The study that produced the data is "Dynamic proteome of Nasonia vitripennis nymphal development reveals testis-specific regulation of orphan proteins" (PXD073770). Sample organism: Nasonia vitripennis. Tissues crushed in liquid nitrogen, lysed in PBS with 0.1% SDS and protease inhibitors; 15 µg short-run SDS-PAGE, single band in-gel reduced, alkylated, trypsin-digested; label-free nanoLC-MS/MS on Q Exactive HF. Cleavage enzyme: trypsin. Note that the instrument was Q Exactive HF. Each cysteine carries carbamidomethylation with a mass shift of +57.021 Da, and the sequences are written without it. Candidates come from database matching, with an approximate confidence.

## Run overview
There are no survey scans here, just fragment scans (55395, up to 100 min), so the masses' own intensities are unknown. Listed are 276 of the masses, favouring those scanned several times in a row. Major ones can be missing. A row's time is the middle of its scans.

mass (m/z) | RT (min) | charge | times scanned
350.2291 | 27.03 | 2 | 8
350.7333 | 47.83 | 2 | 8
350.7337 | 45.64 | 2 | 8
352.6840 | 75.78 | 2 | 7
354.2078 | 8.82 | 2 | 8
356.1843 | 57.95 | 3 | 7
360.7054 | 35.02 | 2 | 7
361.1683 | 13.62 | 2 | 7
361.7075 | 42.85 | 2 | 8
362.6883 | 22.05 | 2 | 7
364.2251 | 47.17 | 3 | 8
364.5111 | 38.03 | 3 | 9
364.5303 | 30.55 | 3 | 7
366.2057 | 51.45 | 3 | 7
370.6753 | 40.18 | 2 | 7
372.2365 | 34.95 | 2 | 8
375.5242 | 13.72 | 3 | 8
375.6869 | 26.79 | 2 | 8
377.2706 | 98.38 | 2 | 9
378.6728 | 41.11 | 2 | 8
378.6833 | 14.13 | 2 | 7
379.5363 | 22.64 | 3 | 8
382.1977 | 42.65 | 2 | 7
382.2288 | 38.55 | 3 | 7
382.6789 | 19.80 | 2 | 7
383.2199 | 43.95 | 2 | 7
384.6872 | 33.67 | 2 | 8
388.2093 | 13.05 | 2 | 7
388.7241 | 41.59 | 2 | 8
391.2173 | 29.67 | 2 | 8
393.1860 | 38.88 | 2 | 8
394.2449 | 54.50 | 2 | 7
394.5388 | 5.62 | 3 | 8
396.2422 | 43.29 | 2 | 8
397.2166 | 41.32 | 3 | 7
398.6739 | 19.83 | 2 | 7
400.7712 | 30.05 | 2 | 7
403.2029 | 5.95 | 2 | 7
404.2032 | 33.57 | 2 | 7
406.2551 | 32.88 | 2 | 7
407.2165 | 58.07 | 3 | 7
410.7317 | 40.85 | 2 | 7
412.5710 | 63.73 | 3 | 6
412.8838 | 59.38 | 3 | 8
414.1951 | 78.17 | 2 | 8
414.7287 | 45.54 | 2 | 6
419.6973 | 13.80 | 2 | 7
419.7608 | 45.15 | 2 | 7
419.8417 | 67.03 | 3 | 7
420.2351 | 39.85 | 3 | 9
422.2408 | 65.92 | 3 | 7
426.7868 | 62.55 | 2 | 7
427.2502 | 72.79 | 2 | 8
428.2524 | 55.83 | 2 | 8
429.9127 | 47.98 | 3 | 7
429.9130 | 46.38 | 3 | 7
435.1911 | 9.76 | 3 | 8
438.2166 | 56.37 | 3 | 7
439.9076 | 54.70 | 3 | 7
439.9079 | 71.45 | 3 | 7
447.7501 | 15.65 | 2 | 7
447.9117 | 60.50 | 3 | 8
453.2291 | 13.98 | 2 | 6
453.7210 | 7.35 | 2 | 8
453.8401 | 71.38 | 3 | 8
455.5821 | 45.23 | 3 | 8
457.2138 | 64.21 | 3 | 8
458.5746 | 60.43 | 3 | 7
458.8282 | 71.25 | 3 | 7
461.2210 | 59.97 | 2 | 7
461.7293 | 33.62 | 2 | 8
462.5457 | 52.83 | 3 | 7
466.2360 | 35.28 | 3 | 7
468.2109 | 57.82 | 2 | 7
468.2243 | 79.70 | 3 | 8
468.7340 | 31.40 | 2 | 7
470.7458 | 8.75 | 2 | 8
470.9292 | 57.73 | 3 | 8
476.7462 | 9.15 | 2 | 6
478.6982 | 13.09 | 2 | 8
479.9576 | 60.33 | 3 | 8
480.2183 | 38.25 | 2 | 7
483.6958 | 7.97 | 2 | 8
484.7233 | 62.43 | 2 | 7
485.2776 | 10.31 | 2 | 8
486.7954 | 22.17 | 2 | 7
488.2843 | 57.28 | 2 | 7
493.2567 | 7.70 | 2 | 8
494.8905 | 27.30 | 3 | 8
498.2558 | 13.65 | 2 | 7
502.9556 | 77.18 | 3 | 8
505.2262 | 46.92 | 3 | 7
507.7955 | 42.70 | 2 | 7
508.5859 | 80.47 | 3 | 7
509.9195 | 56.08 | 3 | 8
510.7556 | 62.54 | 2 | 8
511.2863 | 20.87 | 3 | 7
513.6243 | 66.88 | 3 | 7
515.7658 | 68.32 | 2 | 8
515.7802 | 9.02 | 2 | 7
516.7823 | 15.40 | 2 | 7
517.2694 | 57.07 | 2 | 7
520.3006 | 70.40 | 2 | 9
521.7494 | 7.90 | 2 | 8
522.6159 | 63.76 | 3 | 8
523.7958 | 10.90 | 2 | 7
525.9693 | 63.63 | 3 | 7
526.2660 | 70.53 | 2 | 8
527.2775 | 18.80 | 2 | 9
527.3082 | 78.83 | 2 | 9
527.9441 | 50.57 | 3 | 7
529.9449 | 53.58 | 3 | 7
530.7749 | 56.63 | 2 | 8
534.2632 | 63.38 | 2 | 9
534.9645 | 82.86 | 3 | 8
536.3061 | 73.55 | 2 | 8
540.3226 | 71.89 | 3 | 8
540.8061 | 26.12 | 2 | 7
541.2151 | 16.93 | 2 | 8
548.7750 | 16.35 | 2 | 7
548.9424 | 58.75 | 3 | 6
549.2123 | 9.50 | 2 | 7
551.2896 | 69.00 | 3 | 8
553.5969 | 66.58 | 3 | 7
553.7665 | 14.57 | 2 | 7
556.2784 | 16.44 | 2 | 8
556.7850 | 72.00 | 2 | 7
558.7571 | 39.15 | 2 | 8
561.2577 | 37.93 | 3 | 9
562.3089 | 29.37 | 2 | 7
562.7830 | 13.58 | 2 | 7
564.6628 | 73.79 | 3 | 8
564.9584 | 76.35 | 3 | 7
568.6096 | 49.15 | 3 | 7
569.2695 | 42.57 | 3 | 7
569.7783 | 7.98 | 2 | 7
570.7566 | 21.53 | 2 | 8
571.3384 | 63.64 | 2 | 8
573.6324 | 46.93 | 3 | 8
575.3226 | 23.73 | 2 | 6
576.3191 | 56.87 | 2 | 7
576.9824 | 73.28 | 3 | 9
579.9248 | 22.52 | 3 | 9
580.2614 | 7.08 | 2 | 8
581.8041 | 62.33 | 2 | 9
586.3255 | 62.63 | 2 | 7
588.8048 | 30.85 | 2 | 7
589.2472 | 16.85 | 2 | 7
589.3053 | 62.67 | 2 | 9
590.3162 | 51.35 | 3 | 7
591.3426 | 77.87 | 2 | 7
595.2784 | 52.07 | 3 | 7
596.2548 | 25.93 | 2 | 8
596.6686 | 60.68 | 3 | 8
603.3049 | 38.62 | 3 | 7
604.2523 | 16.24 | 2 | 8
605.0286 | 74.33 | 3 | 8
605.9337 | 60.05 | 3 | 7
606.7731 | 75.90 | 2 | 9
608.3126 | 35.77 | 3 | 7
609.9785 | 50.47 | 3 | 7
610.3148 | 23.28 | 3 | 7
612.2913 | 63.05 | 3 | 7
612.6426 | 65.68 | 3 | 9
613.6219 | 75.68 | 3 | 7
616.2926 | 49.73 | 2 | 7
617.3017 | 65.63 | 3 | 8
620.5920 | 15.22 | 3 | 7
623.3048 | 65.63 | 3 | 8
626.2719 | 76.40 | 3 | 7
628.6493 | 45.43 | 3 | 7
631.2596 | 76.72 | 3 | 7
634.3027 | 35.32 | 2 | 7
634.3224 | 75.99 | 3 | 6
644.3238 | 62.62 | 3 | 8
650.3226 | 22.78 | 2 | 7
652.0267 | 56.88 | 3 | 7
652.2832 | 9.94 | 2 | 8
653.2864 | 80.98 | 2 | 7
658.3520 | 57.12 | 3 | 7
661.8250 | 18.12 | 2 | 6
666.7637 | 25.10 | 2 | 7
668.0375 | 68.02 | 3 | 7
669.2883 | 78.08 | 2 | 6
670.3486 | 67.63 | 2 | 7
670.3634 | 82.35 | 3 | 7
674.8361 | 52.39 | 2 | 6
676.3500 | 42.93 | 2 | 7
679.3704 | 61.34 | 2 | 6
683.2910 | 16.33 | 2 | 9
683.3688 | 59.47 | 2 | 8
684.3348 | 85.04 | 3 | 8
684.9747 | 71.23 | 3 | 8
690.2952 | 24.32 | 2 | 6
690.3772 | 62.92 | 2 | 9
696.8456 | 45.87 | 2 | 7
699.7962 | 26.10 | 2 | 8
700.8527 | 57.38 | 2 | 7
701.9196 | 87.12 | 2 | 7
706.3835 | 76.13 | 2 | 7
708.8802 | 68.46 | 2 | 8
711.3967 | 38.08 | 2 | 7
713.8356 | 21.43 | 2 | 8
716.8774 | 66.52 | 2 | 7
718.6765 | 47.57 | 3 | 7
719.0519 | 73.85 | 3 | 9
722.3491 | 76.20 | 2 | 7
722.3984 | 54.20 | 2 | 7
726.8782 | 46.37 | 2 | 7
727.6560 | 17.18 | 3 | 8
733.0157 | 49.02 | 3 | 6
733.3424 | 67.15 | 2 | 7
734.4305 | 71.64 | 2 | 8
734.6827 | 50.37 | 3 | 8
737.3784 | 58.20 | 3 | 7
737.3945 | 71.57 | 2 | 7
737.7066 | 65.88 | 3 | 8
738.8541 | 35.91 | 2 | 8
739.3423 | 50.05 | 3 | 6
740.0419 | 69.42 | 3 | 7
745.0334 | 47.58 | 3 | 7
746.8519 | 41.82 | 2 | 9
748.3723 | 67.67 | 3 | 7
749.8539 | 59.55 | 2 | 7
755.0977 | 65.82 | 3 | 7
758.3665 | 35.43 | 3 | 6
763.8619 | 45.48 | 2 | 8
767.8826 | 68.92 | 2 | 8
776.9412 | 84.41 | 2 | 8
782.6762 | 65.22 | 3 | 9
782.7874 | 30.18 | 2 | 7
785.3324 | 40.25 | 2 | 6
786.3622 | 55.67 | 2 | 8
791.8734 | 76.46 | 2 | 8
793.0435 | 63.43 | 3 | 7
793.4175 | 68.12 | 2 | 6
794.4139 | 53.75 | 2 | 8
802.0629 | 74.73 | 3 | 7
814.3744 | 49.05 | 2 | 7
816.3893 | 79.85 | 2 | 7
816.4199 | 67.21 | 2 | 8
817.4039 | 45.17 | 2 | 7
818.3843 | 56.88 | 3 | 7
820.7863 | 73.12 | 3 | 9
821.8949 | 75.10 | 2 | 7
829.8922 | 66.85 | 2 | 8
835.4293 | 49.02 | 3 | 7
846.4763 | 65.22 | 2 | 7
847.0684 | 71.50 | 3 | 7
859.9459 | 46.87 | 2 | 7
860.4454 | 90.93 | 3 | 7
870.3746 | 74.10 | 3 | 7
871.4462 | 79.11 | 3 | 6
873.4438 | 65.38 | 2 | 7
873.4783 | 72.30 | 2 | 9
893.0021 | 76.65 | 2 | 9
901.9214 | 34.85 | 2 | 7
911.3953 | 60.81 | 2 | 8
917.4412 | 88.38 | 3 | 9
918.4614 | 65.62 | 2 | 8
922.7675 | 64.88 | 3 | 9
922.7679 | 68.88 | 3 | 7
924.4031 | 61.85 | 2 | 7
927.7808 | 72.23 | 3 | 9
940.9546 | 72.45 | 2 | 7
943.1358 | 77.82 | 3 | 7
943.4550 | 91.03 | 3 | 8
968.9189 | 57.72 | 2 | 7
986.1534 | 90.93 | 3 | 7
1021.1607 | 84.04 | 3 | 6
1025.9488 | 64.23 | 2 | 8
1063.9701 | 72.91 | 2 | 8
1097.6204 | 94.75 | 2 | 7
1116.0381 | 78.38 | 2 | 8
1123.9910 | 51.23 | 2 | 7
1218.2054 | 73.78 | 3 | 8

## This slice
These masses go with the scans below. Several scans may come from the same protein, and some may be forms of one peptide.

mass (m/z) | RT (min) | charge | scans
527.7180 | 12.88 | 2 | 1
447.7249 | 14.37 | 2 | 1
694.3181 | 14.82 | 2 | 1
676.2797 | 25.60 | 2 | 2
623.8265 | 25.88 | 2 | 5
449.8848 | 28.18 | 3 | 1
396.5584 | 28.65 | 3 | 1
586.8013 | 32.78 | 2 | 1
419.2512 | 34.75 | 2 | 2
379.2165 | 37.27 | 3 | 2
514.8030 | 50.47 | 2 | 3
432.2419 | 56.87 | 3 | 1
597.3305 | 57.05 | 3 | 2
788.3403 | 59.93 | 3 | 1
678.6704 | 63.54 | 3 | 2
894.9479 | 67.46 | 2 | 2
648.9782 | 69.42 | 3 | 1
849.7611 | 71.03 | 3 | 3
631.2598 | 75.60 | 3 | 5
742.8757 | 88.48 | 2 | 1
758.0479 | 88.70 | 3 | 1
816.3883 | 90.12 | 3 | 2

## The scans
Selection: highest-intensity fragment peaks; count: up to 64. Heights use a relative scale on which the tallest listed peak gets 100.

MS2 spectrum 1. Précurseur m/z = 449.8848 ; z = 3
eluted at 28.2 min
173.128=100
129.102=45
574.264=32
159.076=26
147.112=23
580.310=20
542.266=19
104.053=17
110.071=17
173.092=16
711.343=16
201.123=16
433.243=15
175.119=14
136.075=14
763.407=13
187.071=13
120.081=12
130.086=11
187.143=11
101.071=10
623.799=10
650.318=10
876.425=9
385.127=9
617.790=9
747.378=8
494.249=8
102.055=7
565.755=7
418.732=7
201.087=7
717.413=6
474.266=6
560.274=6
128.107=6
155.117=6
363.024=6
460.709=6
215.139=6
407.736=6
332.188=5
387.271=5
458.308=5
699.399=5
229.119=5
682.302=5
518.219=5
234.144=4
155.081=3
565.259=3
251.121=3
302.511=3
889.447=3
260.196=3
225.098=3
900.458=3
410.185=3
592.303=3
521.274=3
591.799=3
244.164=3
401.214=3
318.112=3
Best candidate: TVCSHIENM(ox)LK (confidence 99%)
Assignments: y1 = 147.112 | y2 = 260.196 | y4 = 521.274 | y5 = 650.318 | y6 = 763.407 | y7 = 900.458 | y8(2+) = 494.249 | y9(2+) = 574.264 | y10(2+) = 623.799 | b2 = 201.123 | y1-H2O = 129.102 | y1-NH3 = 130.086 | y6-CH4SO = 699.399 | y9-CH4SO(2+) = 542.266 | y9-H2O(2+) = 565.259 | y9-NH3(2+) = 565.755 | y10-CH4SO(2+) = 591.799 | a2 = 173.128 | SH internal = 225.098 | CSH internal = 385.127 | imm. E = 102.055 | imm. M = 104.053 | imm. H = 110.071 | y10-CH4SO(2+) iso1 = 592.303

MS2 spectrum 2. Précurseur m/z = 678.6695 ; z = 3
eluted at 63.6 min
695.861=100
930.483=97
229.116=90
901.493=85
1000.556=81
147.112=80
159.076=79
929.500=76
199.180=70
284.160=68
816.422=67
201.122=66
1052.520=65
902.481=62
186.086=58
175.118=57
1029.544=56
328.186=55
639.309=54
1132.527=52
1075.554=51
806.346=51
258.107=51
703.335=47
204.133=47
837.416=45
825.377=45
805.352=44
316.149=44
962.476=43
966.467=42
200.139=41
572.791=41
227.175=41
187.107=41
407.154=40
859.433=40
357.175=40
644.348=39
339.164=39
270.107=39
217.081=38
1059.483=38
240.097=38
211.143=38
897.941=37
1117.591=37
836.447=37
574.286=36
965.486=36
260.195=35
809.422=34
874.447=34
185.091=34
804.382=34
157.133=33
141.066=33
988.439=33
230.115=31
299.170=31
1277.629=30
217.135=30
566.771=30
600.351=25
Best candidate: ASEENILCTSHLAANYLK (confidence 90%)
Assignments: y1 = 147.112 | y2 = 260.195 | y10 = 1117.591 | y11 = 1277.629 | y11(2+) = 639.309 | y12(2+) = 695.861 | y14(2+) = 809.422 | b2 = 159.076 | b2-H2O = 141.066 | b3-H2O = 270.107

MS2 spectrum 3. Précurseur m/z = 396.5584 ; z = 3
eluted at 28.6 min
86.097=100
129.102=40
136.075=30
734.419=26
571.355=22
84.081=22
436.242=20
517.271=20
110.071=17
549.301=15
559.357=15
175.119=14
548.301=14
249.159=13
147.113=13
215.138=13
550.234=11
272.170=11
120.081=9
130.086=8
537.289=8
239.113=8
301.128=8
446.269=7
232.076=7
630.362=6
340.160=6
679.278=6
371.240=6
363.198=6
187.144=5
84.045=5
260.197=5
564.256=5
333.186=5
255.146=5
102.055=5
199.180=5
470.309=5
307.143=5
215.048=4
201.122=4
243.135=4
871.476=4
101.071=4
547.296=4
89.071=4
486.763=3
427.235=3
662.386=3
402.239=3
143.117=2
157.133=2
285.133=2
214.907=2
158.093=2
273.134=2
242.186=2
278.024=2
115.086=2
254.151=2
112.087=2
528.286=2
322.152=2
Best candidate: no peptide assigned

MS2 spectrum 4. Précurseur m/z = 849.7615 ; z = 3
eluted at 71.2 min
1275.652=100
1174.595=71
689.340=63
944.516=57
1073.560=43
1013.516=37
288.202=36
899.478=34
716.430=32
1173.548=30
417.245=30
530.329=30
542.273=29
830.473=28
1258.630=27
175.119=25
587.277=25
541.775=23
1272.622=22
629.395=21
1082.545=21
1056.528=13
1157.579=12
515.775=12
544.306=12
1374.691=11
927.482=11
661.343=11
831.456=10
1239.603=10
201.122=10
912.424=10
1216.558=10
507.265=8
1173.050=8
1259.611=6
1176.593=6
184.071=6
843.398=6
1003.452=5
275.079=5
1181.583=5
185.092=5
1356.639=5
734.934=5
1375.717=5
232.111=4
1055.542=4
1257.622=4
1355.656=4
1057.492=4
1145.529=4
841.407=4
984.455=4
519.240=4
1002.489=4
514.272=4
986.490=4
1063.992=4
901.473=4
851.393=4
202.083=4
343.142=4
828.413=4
Best candidate: AVYAHFPINCVTTENNSVIEIR (confidence 99%)
Assignments: y1 = 175.119 | y2 = 288.202 | y3 = 417.245 | y4 = 530.329 | y5 = 629.395 | y6 = 716.430 | y7 = 830.473 | y8 = 944.516 | y9 = 1073.560 | y10 = 1174.595 | y11 = 1275.652 | b5 = 542.273 | b6 = 689.340 | b8 = 899.478 | b9 = 1013.516 | b9(2+) = 507.265 | b10 = 1173.548 | b10(2+) = 587.277 | b11 = 1272.622 | y8-NH3 = 927.482 | y9-H2O = 1055.542 | y9-NH3 = 1056.528 | y10-NH3 = 1157.579 | y11-NH3 = 1258.630 | b12-H2O = 1355.656 | b12-NH3 = 1356.639 | b19-NH3(2+) = 1057.492 | a6 = 661.343 | NS-H2O internal = 184.071 | VT internal = 201.122 | NS internal = 202.083 | NC internal = 275.079

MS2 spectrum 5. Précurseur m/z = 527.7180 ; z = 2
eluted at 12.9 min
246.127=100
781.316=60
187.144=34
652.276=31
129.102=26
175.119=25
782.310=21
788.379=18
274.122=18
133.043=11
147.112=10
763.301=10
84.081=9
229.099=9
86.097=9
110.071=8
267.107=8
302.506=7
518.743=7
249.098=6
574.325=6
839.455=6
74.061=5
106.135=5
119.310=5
Best candidate: CIETCSER (confidence 90%)
Assignments: y1 = 175.119 | y5 = 652.276 | y6 = 781.316 | b2 = 274.122 | y4-H2O(2+) = 267.107 | y6-H2O = 763.301 | a1 = 133.043 | a2 = 246.127 | imm. T = 74.061 | imm. L/I = 86.097

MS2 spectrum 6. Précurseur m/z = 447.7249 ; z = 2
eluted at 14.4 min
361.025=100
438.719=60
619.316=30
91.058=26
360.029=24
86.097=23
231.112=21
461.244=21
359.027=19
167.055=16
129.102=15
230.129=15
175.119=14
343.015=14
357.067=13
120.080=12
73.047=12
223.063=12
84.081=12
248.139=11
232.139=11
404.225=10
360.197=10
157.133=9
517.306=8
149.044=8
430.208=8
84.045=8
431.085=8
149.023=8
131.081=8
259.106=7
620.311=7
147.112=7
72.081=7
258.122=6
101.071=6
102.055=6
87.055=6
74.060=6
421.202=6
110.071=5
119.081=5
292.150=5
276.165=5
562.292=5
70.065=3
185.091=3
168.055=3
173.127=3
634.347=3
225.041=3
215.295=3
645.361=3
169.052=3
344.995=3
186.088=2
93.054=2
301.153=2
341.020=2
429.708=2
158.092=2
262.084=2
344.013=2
Best candidate: QFGTTQGR (confidence 99%)
Assignments: y1 = 175.119 | y2 = 232.139 | y3 = 360.197 | y4 = 461.244 | y5 = 562.292 | y6 = 619.316 | y1-NH3 = 158.092 | y6-H2O(2+) = 301.153 | b2-H2O = 258.122 | b2-NH3 = 259.106 | a1 = 101.071 | a2 = 248.139 | precursor-H2O(2+) = 438.719 | imm. T = 74.060 | imm. Q-NH3 = 84.045 | imm. F = 120.080

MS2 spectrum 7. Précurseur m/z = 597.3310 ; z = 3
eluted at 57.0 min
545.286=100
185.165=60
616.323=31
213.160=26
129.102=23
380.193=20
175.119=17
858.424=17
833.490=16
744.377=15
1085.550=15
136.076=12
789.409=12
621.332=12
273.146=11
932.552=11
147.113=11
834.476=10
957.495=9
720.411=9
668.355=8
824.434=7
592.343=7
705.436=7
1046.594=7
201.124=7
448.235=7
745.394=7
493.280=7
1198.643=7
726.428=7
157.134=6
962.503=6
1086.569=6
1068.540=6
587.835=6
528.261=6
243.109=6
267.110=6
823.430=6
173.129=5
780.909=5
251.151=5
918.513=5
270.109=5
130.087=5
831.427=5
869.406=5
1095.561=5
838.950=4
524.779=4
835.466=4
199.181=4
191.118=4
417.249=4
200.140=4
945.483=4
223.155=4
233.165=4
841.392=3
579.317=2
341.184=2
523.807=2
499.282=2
Best candidate: LVIEHIQVNQAPCLR (confidence 99%)
Assignments: y1 = 175.119 | y3 = 448.235 | y4 = 545.286 | y4(2+) = 273.146 | y5 = 616.323 | y6 = 744.377 | y7 = 858.424 | y8 = 957.495 | y9 = 1085.550 | y10 = 1198.643 | y11(2+) = 668.355 | y13(2+) = 789.409 | y14(2+) = 838.950 | b2 = 213.160 | b5 = 592.343 | b6 = 705.436 | b7 = 833.490 | b7(2+) = 417.249 | b8 = 932.552 | b9 = 1046.594 | b9(2+) = 523.807 | b10(2+) = 587.835 | y4-NH3 = 528.261 | y7-NH3 = 841.392 | y9-NH3 = 1068.540 | y13-NH3(2+) = 780.909 | b10-NH3(2+) = 579.317 | a2 = 185.165 | HI-CO internal = 223.155 | NQ internal = 243.109 | HI internal = 251.151 | EH internal = 267.110 | IEH internal = 380.193 | IEHI internal = 493.280

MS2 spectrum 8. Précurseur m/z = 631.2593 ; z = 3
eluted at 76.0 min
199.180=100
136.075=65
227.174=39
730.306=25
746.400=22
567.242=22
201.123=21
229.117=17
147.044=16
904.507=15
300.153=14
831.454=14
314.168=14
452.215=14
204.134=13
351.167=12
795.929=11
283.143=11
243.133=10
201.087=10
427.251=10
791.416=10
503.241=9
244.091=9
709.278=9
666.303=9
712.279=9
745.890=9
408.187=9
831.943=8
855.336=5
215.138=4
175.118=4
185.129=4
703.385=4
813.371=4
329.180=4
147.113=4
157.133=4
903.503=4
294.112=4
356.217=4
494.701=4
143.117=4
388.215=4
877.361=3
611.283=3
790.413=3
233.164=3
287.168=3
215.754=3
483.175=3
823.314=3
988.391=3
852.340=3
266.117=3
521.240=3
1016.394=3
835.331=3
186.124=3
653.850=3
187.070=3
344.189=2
Best candidate: unidentified

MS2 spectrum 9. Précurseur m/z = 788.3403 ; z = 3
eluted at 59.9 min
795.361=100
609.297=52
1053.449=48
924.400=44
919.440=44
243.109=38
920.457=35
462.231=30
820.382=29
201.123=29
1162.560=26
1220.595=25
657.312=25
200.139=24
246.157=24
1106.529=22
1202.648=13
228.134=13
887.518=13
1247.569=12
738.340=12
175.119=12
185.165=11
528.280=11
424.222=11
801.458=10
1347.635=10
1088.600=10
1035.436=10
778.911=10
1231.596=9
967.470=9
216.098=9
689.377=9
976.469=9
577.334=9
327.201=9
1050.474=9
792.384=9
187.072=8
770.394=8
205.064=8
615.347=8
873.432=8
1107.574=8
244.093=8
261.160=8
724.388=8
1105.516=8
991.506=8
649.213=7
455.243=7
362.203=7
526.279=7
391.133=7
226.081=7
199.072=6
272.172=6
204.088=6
Best candidate: not identified

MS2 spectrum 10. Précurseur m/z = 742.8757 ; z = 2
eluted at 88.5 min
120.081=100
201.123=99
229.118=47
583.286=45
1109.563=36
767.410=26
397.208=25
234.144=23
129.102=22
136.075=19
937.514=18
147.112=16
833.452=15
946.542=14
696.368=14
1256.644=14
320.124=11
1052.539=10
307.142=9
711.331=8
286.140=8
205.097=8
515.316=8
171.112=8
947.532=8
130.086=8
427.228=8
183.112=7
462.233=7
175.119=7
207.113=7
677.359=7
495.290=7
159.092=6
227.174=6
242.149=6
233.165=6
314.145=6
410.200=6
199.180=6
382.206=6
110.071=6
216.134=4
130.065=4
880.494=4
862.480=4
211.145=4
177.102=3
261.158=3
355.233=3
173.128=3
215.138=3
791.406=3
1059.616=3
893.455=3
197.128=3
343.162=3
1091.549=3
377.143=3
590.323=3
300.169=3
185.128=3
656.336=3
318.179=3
Best candidate: DLFGDGLAIWYSK (confidence 99%)
Assignments: y1 = 147.112 | y2 = 234.144 | y3 = 397.208 | y4 = 583.286 | y5 = 696.368 | y6 = 767.410 | y7 = 880.494 | y8 = 937.514 | y9 = 1052.539 | y10 = 1109.563 | b2 = 229.118 | y1-H2O = 129.102 | y1-NH3 = 130.086 | y2-H2O = 216.134 | y7-H2O = 862.480 | y10-H2O = 1091.549 | a2 = 201.123 | GL internal = 171.112 | FG-CO internal = 177.102 | LA internal = 185.128 | FG internal = 205.097 | LF-CO internal = 233.165 | GLA internal = 242.149 | LF internal = 261.158 | DGL internal = 286.140 | IW internal = 300.169 | LFG internal = 318.179 | FGD internal = 320.124 | GDGL internal = 343.162 | GLAI internal = 355.233 | FGDG internal = 377.143 | imm. F = 120.081 | imm. Y = 136.075 | imm. W = 159.092

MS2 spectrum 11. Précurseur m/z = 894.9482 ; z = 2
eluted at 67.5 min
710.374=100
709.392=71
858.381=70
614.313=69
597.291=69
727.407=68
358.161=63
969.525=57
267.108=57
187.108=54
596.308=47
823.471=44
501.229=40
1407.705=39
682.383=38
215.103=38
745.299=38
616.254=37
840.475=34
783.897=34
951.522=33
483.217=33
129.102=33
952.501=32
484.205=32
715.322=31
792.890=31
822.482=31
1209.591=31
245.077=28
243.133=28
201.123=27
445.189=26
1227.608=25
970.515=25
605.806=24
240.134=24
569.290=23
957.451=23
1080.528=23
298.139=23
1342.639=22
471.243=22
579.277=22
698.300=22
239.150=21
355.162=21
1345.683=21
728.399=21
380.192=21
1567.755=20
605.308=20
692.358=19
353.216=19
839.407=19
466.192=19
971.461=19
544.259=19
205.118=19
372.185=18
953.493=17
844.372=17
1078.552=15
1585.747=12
Best candidate: QKDELILEGNSLEDVS (confidence 99%)
Assignments: y2 = 205.118 | b3 = 372.185 | b4 = 501.229 | b5 = 614.313 | b6 = 727.407 | b7 = 840.475 | b8 = 969.525 | b11 = 1227.608 | b14(2+) = 792.890 | y2-H2O = 187.108 | y5-H2O = 544.259 | b2-H2O = 239.150 | b2-NH3 = 240.134 | b3-NH3 = 355.162 | b4-H2O = 483.217 | b4-NH3 = 484.205 | b5-H2O = 596.308 | b5-NH3 = 597.291 | b6-H2O = 709.392 | b6-NH3 = 710.374 | b8-H2O = 951.522 | b8-NH3 = 952.501 | b11-H2O(2+) = 605.308 | b11-NH3(2+) = 605.806 | b14-NH3 = 1567.755 | SL internal = 201.123 | DV internal = 215.103 | EL internal = 243.133 | DE internal = 245.077 | DEL internal = 358.161 | SLED internal = 445.189 | DELI internal = 471.243

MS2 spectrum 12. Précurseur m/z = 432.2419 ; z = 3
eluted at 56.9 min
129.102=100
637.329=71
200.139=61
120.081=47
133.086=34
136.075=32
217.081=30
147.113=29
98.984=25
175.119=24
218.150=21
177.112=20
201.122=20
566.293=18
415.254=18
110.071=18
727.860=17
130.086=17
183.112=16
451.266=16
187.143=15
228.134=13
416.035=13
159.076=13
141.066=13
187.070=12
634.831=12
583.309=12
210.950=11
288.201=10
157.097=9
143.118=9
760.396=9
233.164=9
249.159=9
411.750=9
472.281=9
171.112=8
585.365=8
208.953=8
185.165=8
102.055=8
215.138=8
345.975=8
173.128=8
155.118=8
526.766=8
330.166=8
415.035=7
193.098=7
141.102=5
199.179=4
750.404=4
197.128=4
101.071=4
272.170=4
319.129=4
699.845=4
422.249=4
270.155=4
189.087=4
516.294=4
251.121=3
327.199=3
Best candidate: KKSPMSPNHIR (confidence 85%)
Assignments: y1 = 175.119 | y2 = 288.201 | y4(2+) = 270.155 | b2(2+) = 129.102 | b3-NH3 = 327.199 | imm. H = 110.071

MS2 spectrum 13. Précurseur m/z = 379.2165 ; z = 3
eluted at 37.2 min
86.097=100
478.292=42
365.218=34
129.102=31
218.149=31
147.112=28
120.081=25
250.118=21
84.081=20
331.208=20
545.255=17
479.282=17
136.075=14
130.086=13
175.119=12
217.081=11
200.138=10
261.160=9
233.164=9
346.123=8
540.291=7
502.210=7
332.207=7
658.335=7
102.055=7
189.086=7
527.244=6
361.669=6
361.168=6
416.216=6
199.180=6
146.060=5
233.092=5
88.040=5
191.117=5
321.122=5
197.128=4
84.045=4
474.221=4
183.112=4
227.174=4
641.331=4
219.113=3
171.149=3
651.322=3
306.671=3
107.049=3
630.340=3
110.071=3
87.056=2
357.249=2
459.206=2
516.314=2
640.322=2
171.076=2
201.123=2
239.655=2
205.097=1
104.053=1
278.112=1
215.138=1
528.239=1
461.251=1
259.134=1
Best candidate: unassigned

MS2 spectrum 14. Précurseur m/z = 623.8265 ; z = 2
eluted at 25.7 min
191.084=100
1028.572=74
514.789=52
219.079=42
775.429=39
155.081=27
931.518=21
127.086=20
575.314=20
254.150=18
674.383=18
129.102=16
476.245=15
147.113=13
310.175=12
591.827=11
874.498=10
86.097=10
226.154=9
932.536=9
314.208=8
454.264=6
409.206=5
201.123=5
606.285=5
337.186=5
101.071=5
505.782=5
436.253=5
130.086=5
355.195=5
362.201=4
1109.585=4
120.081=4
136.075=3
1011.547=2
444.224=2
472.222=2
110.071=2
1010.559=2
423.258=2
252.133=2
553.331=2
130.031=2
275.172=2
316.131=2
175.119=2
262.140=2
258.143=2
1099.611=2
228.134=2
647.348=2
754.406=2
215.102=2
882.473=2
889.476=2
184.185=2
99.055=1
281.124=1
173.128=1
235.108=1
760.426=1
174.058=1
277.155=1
Best candidate: M(ox)APGVTVVNSQK (confidence 99%)
Assignments: y1 = 147.113 | y2 = 275.172 | y3 = 362.201 | y4 = 476.245 | y5 = 575.314 | y6 = 674.383 | y7 = 775.429 | y8 = 874.498 | y9 = 931.518 | y10 = 1028.572 | y10(2+) = 514.789 | y11 = 1099.611 | b2 = 219.079 | b3 = 316.131 | b5 = 472.222 | y1-H2O = 129.102 | y1-NH3 = 130.086 | y2-NH3 = 258.143 | y10-H2O = 1010.559 | y10-NH3 = 1011.547 | y10-H2O(2+) = 505.782 | b2-CH4SO = 155.081 | b3-CH4SO = 252.133 | a2 = 191.084 | a5 = 444.224 | precursor-CH4SO(2+) = 591.827 | VT-CO internal = 173.128 | VT internal = 201.123 | PGV internal = 254.150 | PGVT internal = 355.195 | PGVTV internal = 454.264 | PGVTVV internal = 553.331 | imm. Q = 101.071

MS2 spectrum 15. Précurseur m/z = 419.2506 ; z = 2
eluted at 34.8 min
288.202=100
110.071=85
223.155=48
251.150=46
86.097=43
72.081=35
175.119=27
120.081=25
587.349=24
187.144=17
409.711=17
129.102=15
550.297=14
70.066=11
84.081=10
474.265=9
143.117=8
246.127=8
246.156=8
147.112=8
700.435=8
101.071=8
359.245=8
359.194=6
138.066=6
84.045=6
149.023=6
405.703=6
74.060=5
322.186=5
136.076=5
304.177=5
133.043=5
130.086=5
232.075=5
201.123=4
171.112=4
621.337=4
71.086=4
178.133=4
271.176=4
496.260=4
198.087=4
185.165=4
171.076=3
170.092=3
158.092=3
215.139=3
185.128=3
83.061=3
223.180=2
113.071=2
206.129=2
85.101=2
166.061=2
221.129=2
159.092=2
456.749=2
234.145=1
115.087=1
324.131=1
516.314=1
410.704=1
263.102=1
Best candidate: HLALDIR (confidence 99%)
Assignments: y1 = 175.119 | y2 = 288.202 | y4 = 516.314 | y5 = 587.349 | y6 = 700.435 | b2 = 251.150 | b3 = 322.186 | b5 = 550.297 | y1-NH3 = 158.092 | y2-NH3 = 271.176 | b3-H2O = 304.177 | a2 = 223.155 | LA internal = 185.128 | imm. L/I = 86.097 | imm. H = 110.071

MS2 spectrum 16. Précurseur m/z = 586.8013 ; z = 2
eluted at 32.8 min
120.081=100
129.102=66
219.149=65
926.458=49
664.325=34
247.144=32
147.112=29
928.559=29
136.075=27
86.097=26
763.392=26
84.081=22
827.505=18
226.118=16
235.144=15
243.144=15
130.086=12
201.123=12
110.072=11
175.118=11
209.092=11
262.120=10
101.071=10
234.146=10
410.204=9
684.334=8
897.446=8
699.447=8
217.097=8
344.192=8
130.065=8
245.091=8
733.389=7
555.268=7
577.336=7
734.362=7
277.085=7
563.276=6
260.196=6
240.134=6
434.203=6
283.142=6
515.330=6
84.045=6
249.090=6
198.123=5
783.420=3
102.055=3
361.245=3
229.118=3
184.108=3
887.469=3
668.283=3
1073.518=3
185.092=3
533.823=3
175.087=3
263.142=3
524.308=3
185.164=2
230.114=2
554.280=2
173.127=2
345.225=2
Best candidate: VFYVTNNSTK (confidence 99%)
Assignments: y1 = 147.112 | y5 = 563.276 | y6 = 664.325 | y7 = 763.392 | y8 = 926.458 | y9 = 1073.518 | b2 = 247.144 | b3 = 410.204 | y1-H2O = 129.102 | y1-NH3 = 130.086 | a2 = 219.149 | VT-CO internal = 173.127 | VT internal = 201.123 | imm. K-NH3 = 84.081 | imm. F = 120.081 | imm. Y = 136.075
Probably mixed in: NKTQLAAVIGR (2+), giving y1 = 175.118 | b2 = 243.144 | b3 = 344.192 | y3 = 345.225 | y5 = 515.330 | y7 = 699.447 | y8 = 827.505 | y9 = 928.559

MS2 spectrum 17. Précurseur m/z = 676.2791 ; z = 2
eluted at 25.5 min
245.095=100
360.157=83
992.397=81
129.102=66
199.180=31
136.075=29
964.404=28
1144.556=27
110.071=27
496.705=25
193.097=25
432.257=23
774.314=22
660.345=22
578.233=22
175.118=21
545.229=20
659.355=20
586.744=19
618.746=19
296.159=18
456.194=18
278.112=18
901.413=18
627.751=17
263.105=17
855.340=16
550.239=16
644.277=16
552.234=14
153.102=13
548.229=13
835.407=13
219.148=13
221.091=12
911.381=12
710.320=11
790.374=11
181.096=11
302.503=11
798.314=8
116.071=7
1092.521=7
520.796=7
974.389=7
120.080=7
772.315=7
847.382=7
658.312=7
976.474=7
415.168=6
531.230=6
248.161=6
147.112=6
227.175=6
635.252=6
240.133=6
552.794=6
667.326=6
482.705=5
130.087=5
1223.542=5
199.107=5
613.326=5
Best candidate: none found

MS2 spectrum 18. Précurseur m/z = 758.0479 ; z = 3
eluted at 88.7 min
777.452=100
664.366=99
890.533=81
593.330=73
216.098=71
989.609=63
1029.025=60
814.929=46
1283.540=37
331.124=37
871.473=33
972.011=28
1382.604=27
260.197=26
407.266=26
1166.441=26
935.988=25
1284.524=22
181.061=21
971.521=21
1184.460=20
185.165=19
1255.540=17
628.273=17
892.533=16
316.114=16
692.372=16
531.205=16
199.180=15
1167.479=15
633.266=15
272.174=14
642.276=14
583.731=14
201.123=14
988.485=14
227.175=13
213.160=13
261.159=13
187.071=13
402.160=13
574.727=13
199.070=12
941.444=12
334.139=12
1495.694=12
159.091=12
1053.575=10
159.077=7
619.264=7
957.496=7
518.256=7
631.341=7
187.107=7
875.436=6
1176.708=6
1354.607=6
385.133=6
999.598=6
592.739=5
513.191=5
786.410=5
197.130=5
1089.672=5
Best candidate: none found

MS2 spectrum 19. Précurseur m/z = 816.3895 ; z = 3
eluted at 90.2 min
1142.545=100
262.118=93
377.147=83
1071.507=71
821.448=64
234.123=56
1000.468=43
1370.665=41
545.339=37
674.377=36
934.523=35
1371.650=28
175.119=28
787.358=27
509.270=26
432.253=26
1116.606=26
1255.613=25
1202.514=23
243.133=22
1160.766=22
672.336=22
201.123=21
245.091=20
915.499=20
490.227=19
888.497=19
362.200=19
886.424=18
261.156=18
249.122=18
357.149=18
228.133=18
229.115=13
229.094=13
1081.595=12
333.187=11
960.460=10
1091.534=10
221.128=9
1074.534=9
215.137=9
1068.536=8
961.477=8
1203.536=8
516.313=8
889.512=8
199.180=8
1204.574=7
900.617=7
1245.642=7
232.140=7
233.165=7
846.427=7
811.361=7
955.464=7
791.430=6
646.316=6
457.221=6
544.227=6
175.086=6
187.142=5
Best candidate: no reliable match

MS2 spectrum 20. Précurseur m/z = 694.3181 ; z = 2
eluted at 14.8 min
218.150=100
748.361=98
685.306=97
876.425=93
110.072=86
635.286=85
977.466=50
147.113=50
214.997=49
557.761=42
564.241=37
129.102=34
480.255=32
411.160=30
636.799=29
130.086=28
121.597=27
Best candidate: DGTHTQLAGCEAK (confidence 99%)
Assignments: y1 = 147.113 | y2 = 218.150 | y5 = 564.241 | y6 = 635.286 | y7 = 748.361 | y8 = 876.425 | y9 = 977.466 | y10(2+) = 557.761 | y12(2+) = 636.799 | b4 = 411.160 | y1-H2O = 129.102 | y1-NH3 = 130.086 | precursor-H2O(2+) = 685.306 | HTQL internal = 480.255 | imm. H = 110.072

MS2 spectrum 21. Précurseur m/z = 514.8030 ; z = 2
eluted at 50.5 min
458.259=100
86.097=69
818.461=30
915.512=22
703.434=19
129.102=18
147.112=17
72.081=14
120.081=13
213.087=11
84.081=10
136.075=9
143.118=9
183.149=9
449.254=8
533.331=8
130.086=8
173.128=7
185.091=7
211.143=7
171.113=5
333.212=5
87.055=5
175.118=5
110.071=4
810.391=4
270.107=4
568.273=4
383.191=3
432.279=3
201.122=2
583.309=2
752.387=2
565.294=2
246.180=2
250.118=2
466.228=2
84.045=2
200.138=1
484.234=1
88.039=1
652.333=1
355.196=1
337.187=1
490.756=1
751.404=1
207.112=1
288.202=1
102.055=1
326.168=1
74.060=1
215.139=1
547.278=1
Best candidate: IPDGLTVSVK (confidence 99%)
Assignments: y1 = 147.112 | y2 = 246.180 | y3 = 333.212 | y4 = 432.279 | y5 = 533.331 | y7 = 703.434 | y8 = 818.461 | y9 = 915.512 | y9(2+) = 458.259 | b2 = 211.143 | b3 = 326.168 | b4 = 383.191 | y1-H2O = 129.102 | y1-NH3 = 130.086 | y9-H2O(2+) = 449.254 | a2 = 183.149 | a4 = 355.196 | GL-CO internal = 143.118 | GL internal = 171.113 | TV-CO internal = 173.128 | PD-CO internal = 185.091 | TV internal = 201.122 | PD internal = 213.087 | LT internal = 215.139 | PDG internal = 270.107 | PDGLTV internal = 583.309 | imm. V = 72.081 | imm. T = 74.060 | imm. K-NH3 = 84.081 | imm. L/I = 86.097 | imm. D = 88.039

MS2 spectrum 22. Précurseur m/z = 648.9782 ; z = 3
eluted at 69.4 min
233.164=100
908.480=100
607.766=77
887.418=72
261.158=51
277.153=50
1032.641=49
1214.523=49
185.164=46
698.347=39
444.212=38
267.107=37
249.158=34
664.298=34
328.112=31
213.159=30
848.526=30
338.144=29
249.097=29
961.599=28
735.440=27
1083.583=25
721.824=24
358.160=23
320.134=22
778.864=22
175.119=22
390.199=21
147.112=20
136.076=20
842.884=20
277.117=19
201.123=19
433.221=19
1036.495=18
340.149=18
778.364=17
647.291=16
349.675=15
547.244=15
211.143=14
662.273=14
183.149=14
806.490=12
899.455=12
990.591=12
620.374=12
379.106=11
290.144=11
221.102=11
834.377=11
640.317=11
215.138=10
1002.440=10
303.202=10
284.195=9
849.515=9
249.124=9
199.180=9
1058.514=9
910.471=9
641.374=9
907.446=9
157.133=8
Best candidate: LFELDLPDDPKDQEDR (confidence 99%)
Assignments: y1 = 175.119 | y2 = 290.144 | y4 = 547.244 | y5 = 662.273 | y7 = 887.418 | y7(2+) = 444.212 | y8 = 1002.440 | y10 = 1214.523 | y10(2+) = 607.766 | y11(2+) = 664.298 | y12(2+) = 721.824 | y13(2+) = 778.364 | y14(2+) = 842.884 | b2 = 261.158 | b3 = 390.199 | b9 = 1058.514 | y14-NH3(2+) = 834.377 | a2 = 233.164 | PDD internal = 328.112 | ELD-H2O internal = 340.149 | ELD internal = 358.160 | y13(2+) iso1 = 778.864
Probably mixed in: EHALLAFTLGVK (2+), giving y1 = 147.112 | b2 = 267.107 | y3 = 303.202 | b3 = 338.144 | y7 = 735.440 | y9 = 961.599 | y10 = 1032.641

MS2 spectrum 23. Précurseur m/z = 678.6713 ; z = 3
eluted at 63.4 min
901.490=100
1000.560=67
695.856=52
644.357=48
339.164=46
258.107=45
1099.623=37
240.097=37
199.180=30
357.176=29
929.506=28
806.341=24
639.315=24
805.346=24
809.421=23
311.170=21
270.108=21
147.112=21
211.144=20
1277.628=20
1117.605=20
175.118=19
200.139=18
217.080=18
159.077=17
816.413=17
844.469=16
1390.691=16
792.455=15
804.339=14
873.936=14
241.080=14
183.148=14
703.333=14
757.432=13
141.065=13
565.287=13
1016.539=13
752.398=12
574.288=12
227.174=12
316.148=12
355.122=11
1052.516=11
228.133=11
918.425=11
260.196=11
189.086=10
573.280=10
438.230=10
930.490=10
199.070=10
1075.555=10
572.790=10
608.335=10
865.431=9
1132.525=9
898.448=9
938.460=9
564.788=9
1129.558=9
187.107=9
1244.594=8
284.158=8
The same precursor as scan 2 and at about the same time. Recurring here: scan 2's b2, y1, y2, y10, y11, y11(2+), y12(2+) and y14(2+).
Best candidate: ASEENILCTSHLAANYLK (confidence 99%)
Assignments: y1 = 147.112 | y2 = 260.196 | y5 = 608.335 | y7 = 792.455 | y8 = 929.506 | y9 = 1016.539 | y10 = 1117.605 | y11 = 1277.628 | y11(2+) = 639.315 | y12 = 1390.691 | y12(2+) = 695.856 | y13(2+) = 752.398 | y14(2+) = 809.421 | y15(2+) = 873.936 | y16(2+) = 938.460 | b2 = 159.077 | y15-NH3(2+) = 865.431 | b2-H2O = 141.065 | b3-H2O = 270.108 | ENI-H2O internal = 339.164 | ENI internal = 357.176

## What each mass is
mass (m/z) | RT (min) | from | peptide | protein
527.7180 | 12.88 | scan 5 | CIETCSER | Phosphoglycolate phosphatase (A0A7M7QUS3)
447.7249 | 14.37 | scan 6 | QFGTTQGR | Large ribosomal subunit protein uL22 (A0A7M7HJN3)
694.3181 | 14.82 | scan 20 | DGTHTQLAGCEAK | L-type lectin-like domain-containing protein (A0A7M7HAT4)
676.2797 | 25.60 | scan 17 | unknown | -
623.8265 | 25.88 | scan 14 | M(ox)APGVTVVNSQK | Large ribosomal subunit protein uL6 (A0A7M7TBN8)
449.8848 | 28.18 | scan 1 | TVCSHIENM(ox)LK | Large ribosomal subunit protein uL6 (A0A7M7TBN8)
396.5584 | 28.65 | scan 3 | unknown | -
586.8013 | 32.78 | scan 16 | VFYVTNNSTK | Phosphoglycolate phosphatase (A0A7M7QUS3)
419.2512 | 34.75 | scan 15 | HLALDIR | Large ribosomal subunit protein uL6 (A0A7M7TBN8)
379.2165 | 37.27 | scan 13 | unknown | -
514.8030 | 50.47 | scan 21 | IPDGLTVSVK | Large ribosomal subunit protein uL6 (A0A7M7TBN8)
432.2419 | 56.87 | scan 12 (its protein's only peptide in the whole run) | KKSPMSPNHIR | RING-type domain-containing protein (A0A7M7QKL8) (rests on one peptide)
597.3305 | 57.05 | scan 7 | LVIEHIQVNQAPCLR | Large ribosomal subunit protein uL22 (A0A7M7HJN3)
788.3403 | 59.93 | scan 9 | unknown | -
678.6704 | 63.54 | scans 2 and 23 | ASEENILCTSHLAANYLK | Phosphoglycolate phosphatase (A0A7M7QUS3)
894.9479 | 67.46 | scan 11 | QKDELILEGNSLEDVS | Large ribosomal subunit protein uL6 (A0A7M7TBN8)
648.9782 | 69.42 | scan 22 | LFELDLPDDPKDQEDR | L-type lectin-like domain-containing protein (A0A7M7HAT4)
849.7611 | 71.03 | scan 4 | AVYAHFPINCVTTENNSVIEIR | Large ribosomal subunit protein uL6 (A0A7M7TBN8)
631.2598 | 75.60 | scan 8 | unknown | -
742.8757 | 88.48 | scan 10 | DLFGDGLAIWYSK | L-type lectin-like domain-containing protein (A0A7M7HAT4)
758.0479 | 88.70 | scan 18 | unknown | -
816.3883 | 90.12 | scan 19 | unknown | -

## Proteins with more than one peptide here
- Scans 1, 4, 11, 14, 15 and 21: 6 peptides of Large ribosomal subunit protein uL6 (A0A7M7TBN8). These scans cover residues 12-21, 40-46, 70-80, 92-113 and 126-153 of its 190 residues.
- Scans 2, 5, 16 and 23: 3 peptides of Phosphoglycolate phosphatase (A0A7M7QUS3). These scans cover residues 56-65, 81-98 and 204-211 of its 628 residues.
- Scans 6 and 7: 2 peptides of Large ribosomal subunit protein uL22 (100118206, A0A7M7HJN3). These scans cover residues 75-82 and 112-126 of its 185 residues.
- Scans 10, 20 and 22: 3 peptides of L-type lectin-like domain-containing protein (100119012, A0A7M7HAT4). These scans cover residues 100-112, 167-179 and 247-262 of its 326 residues.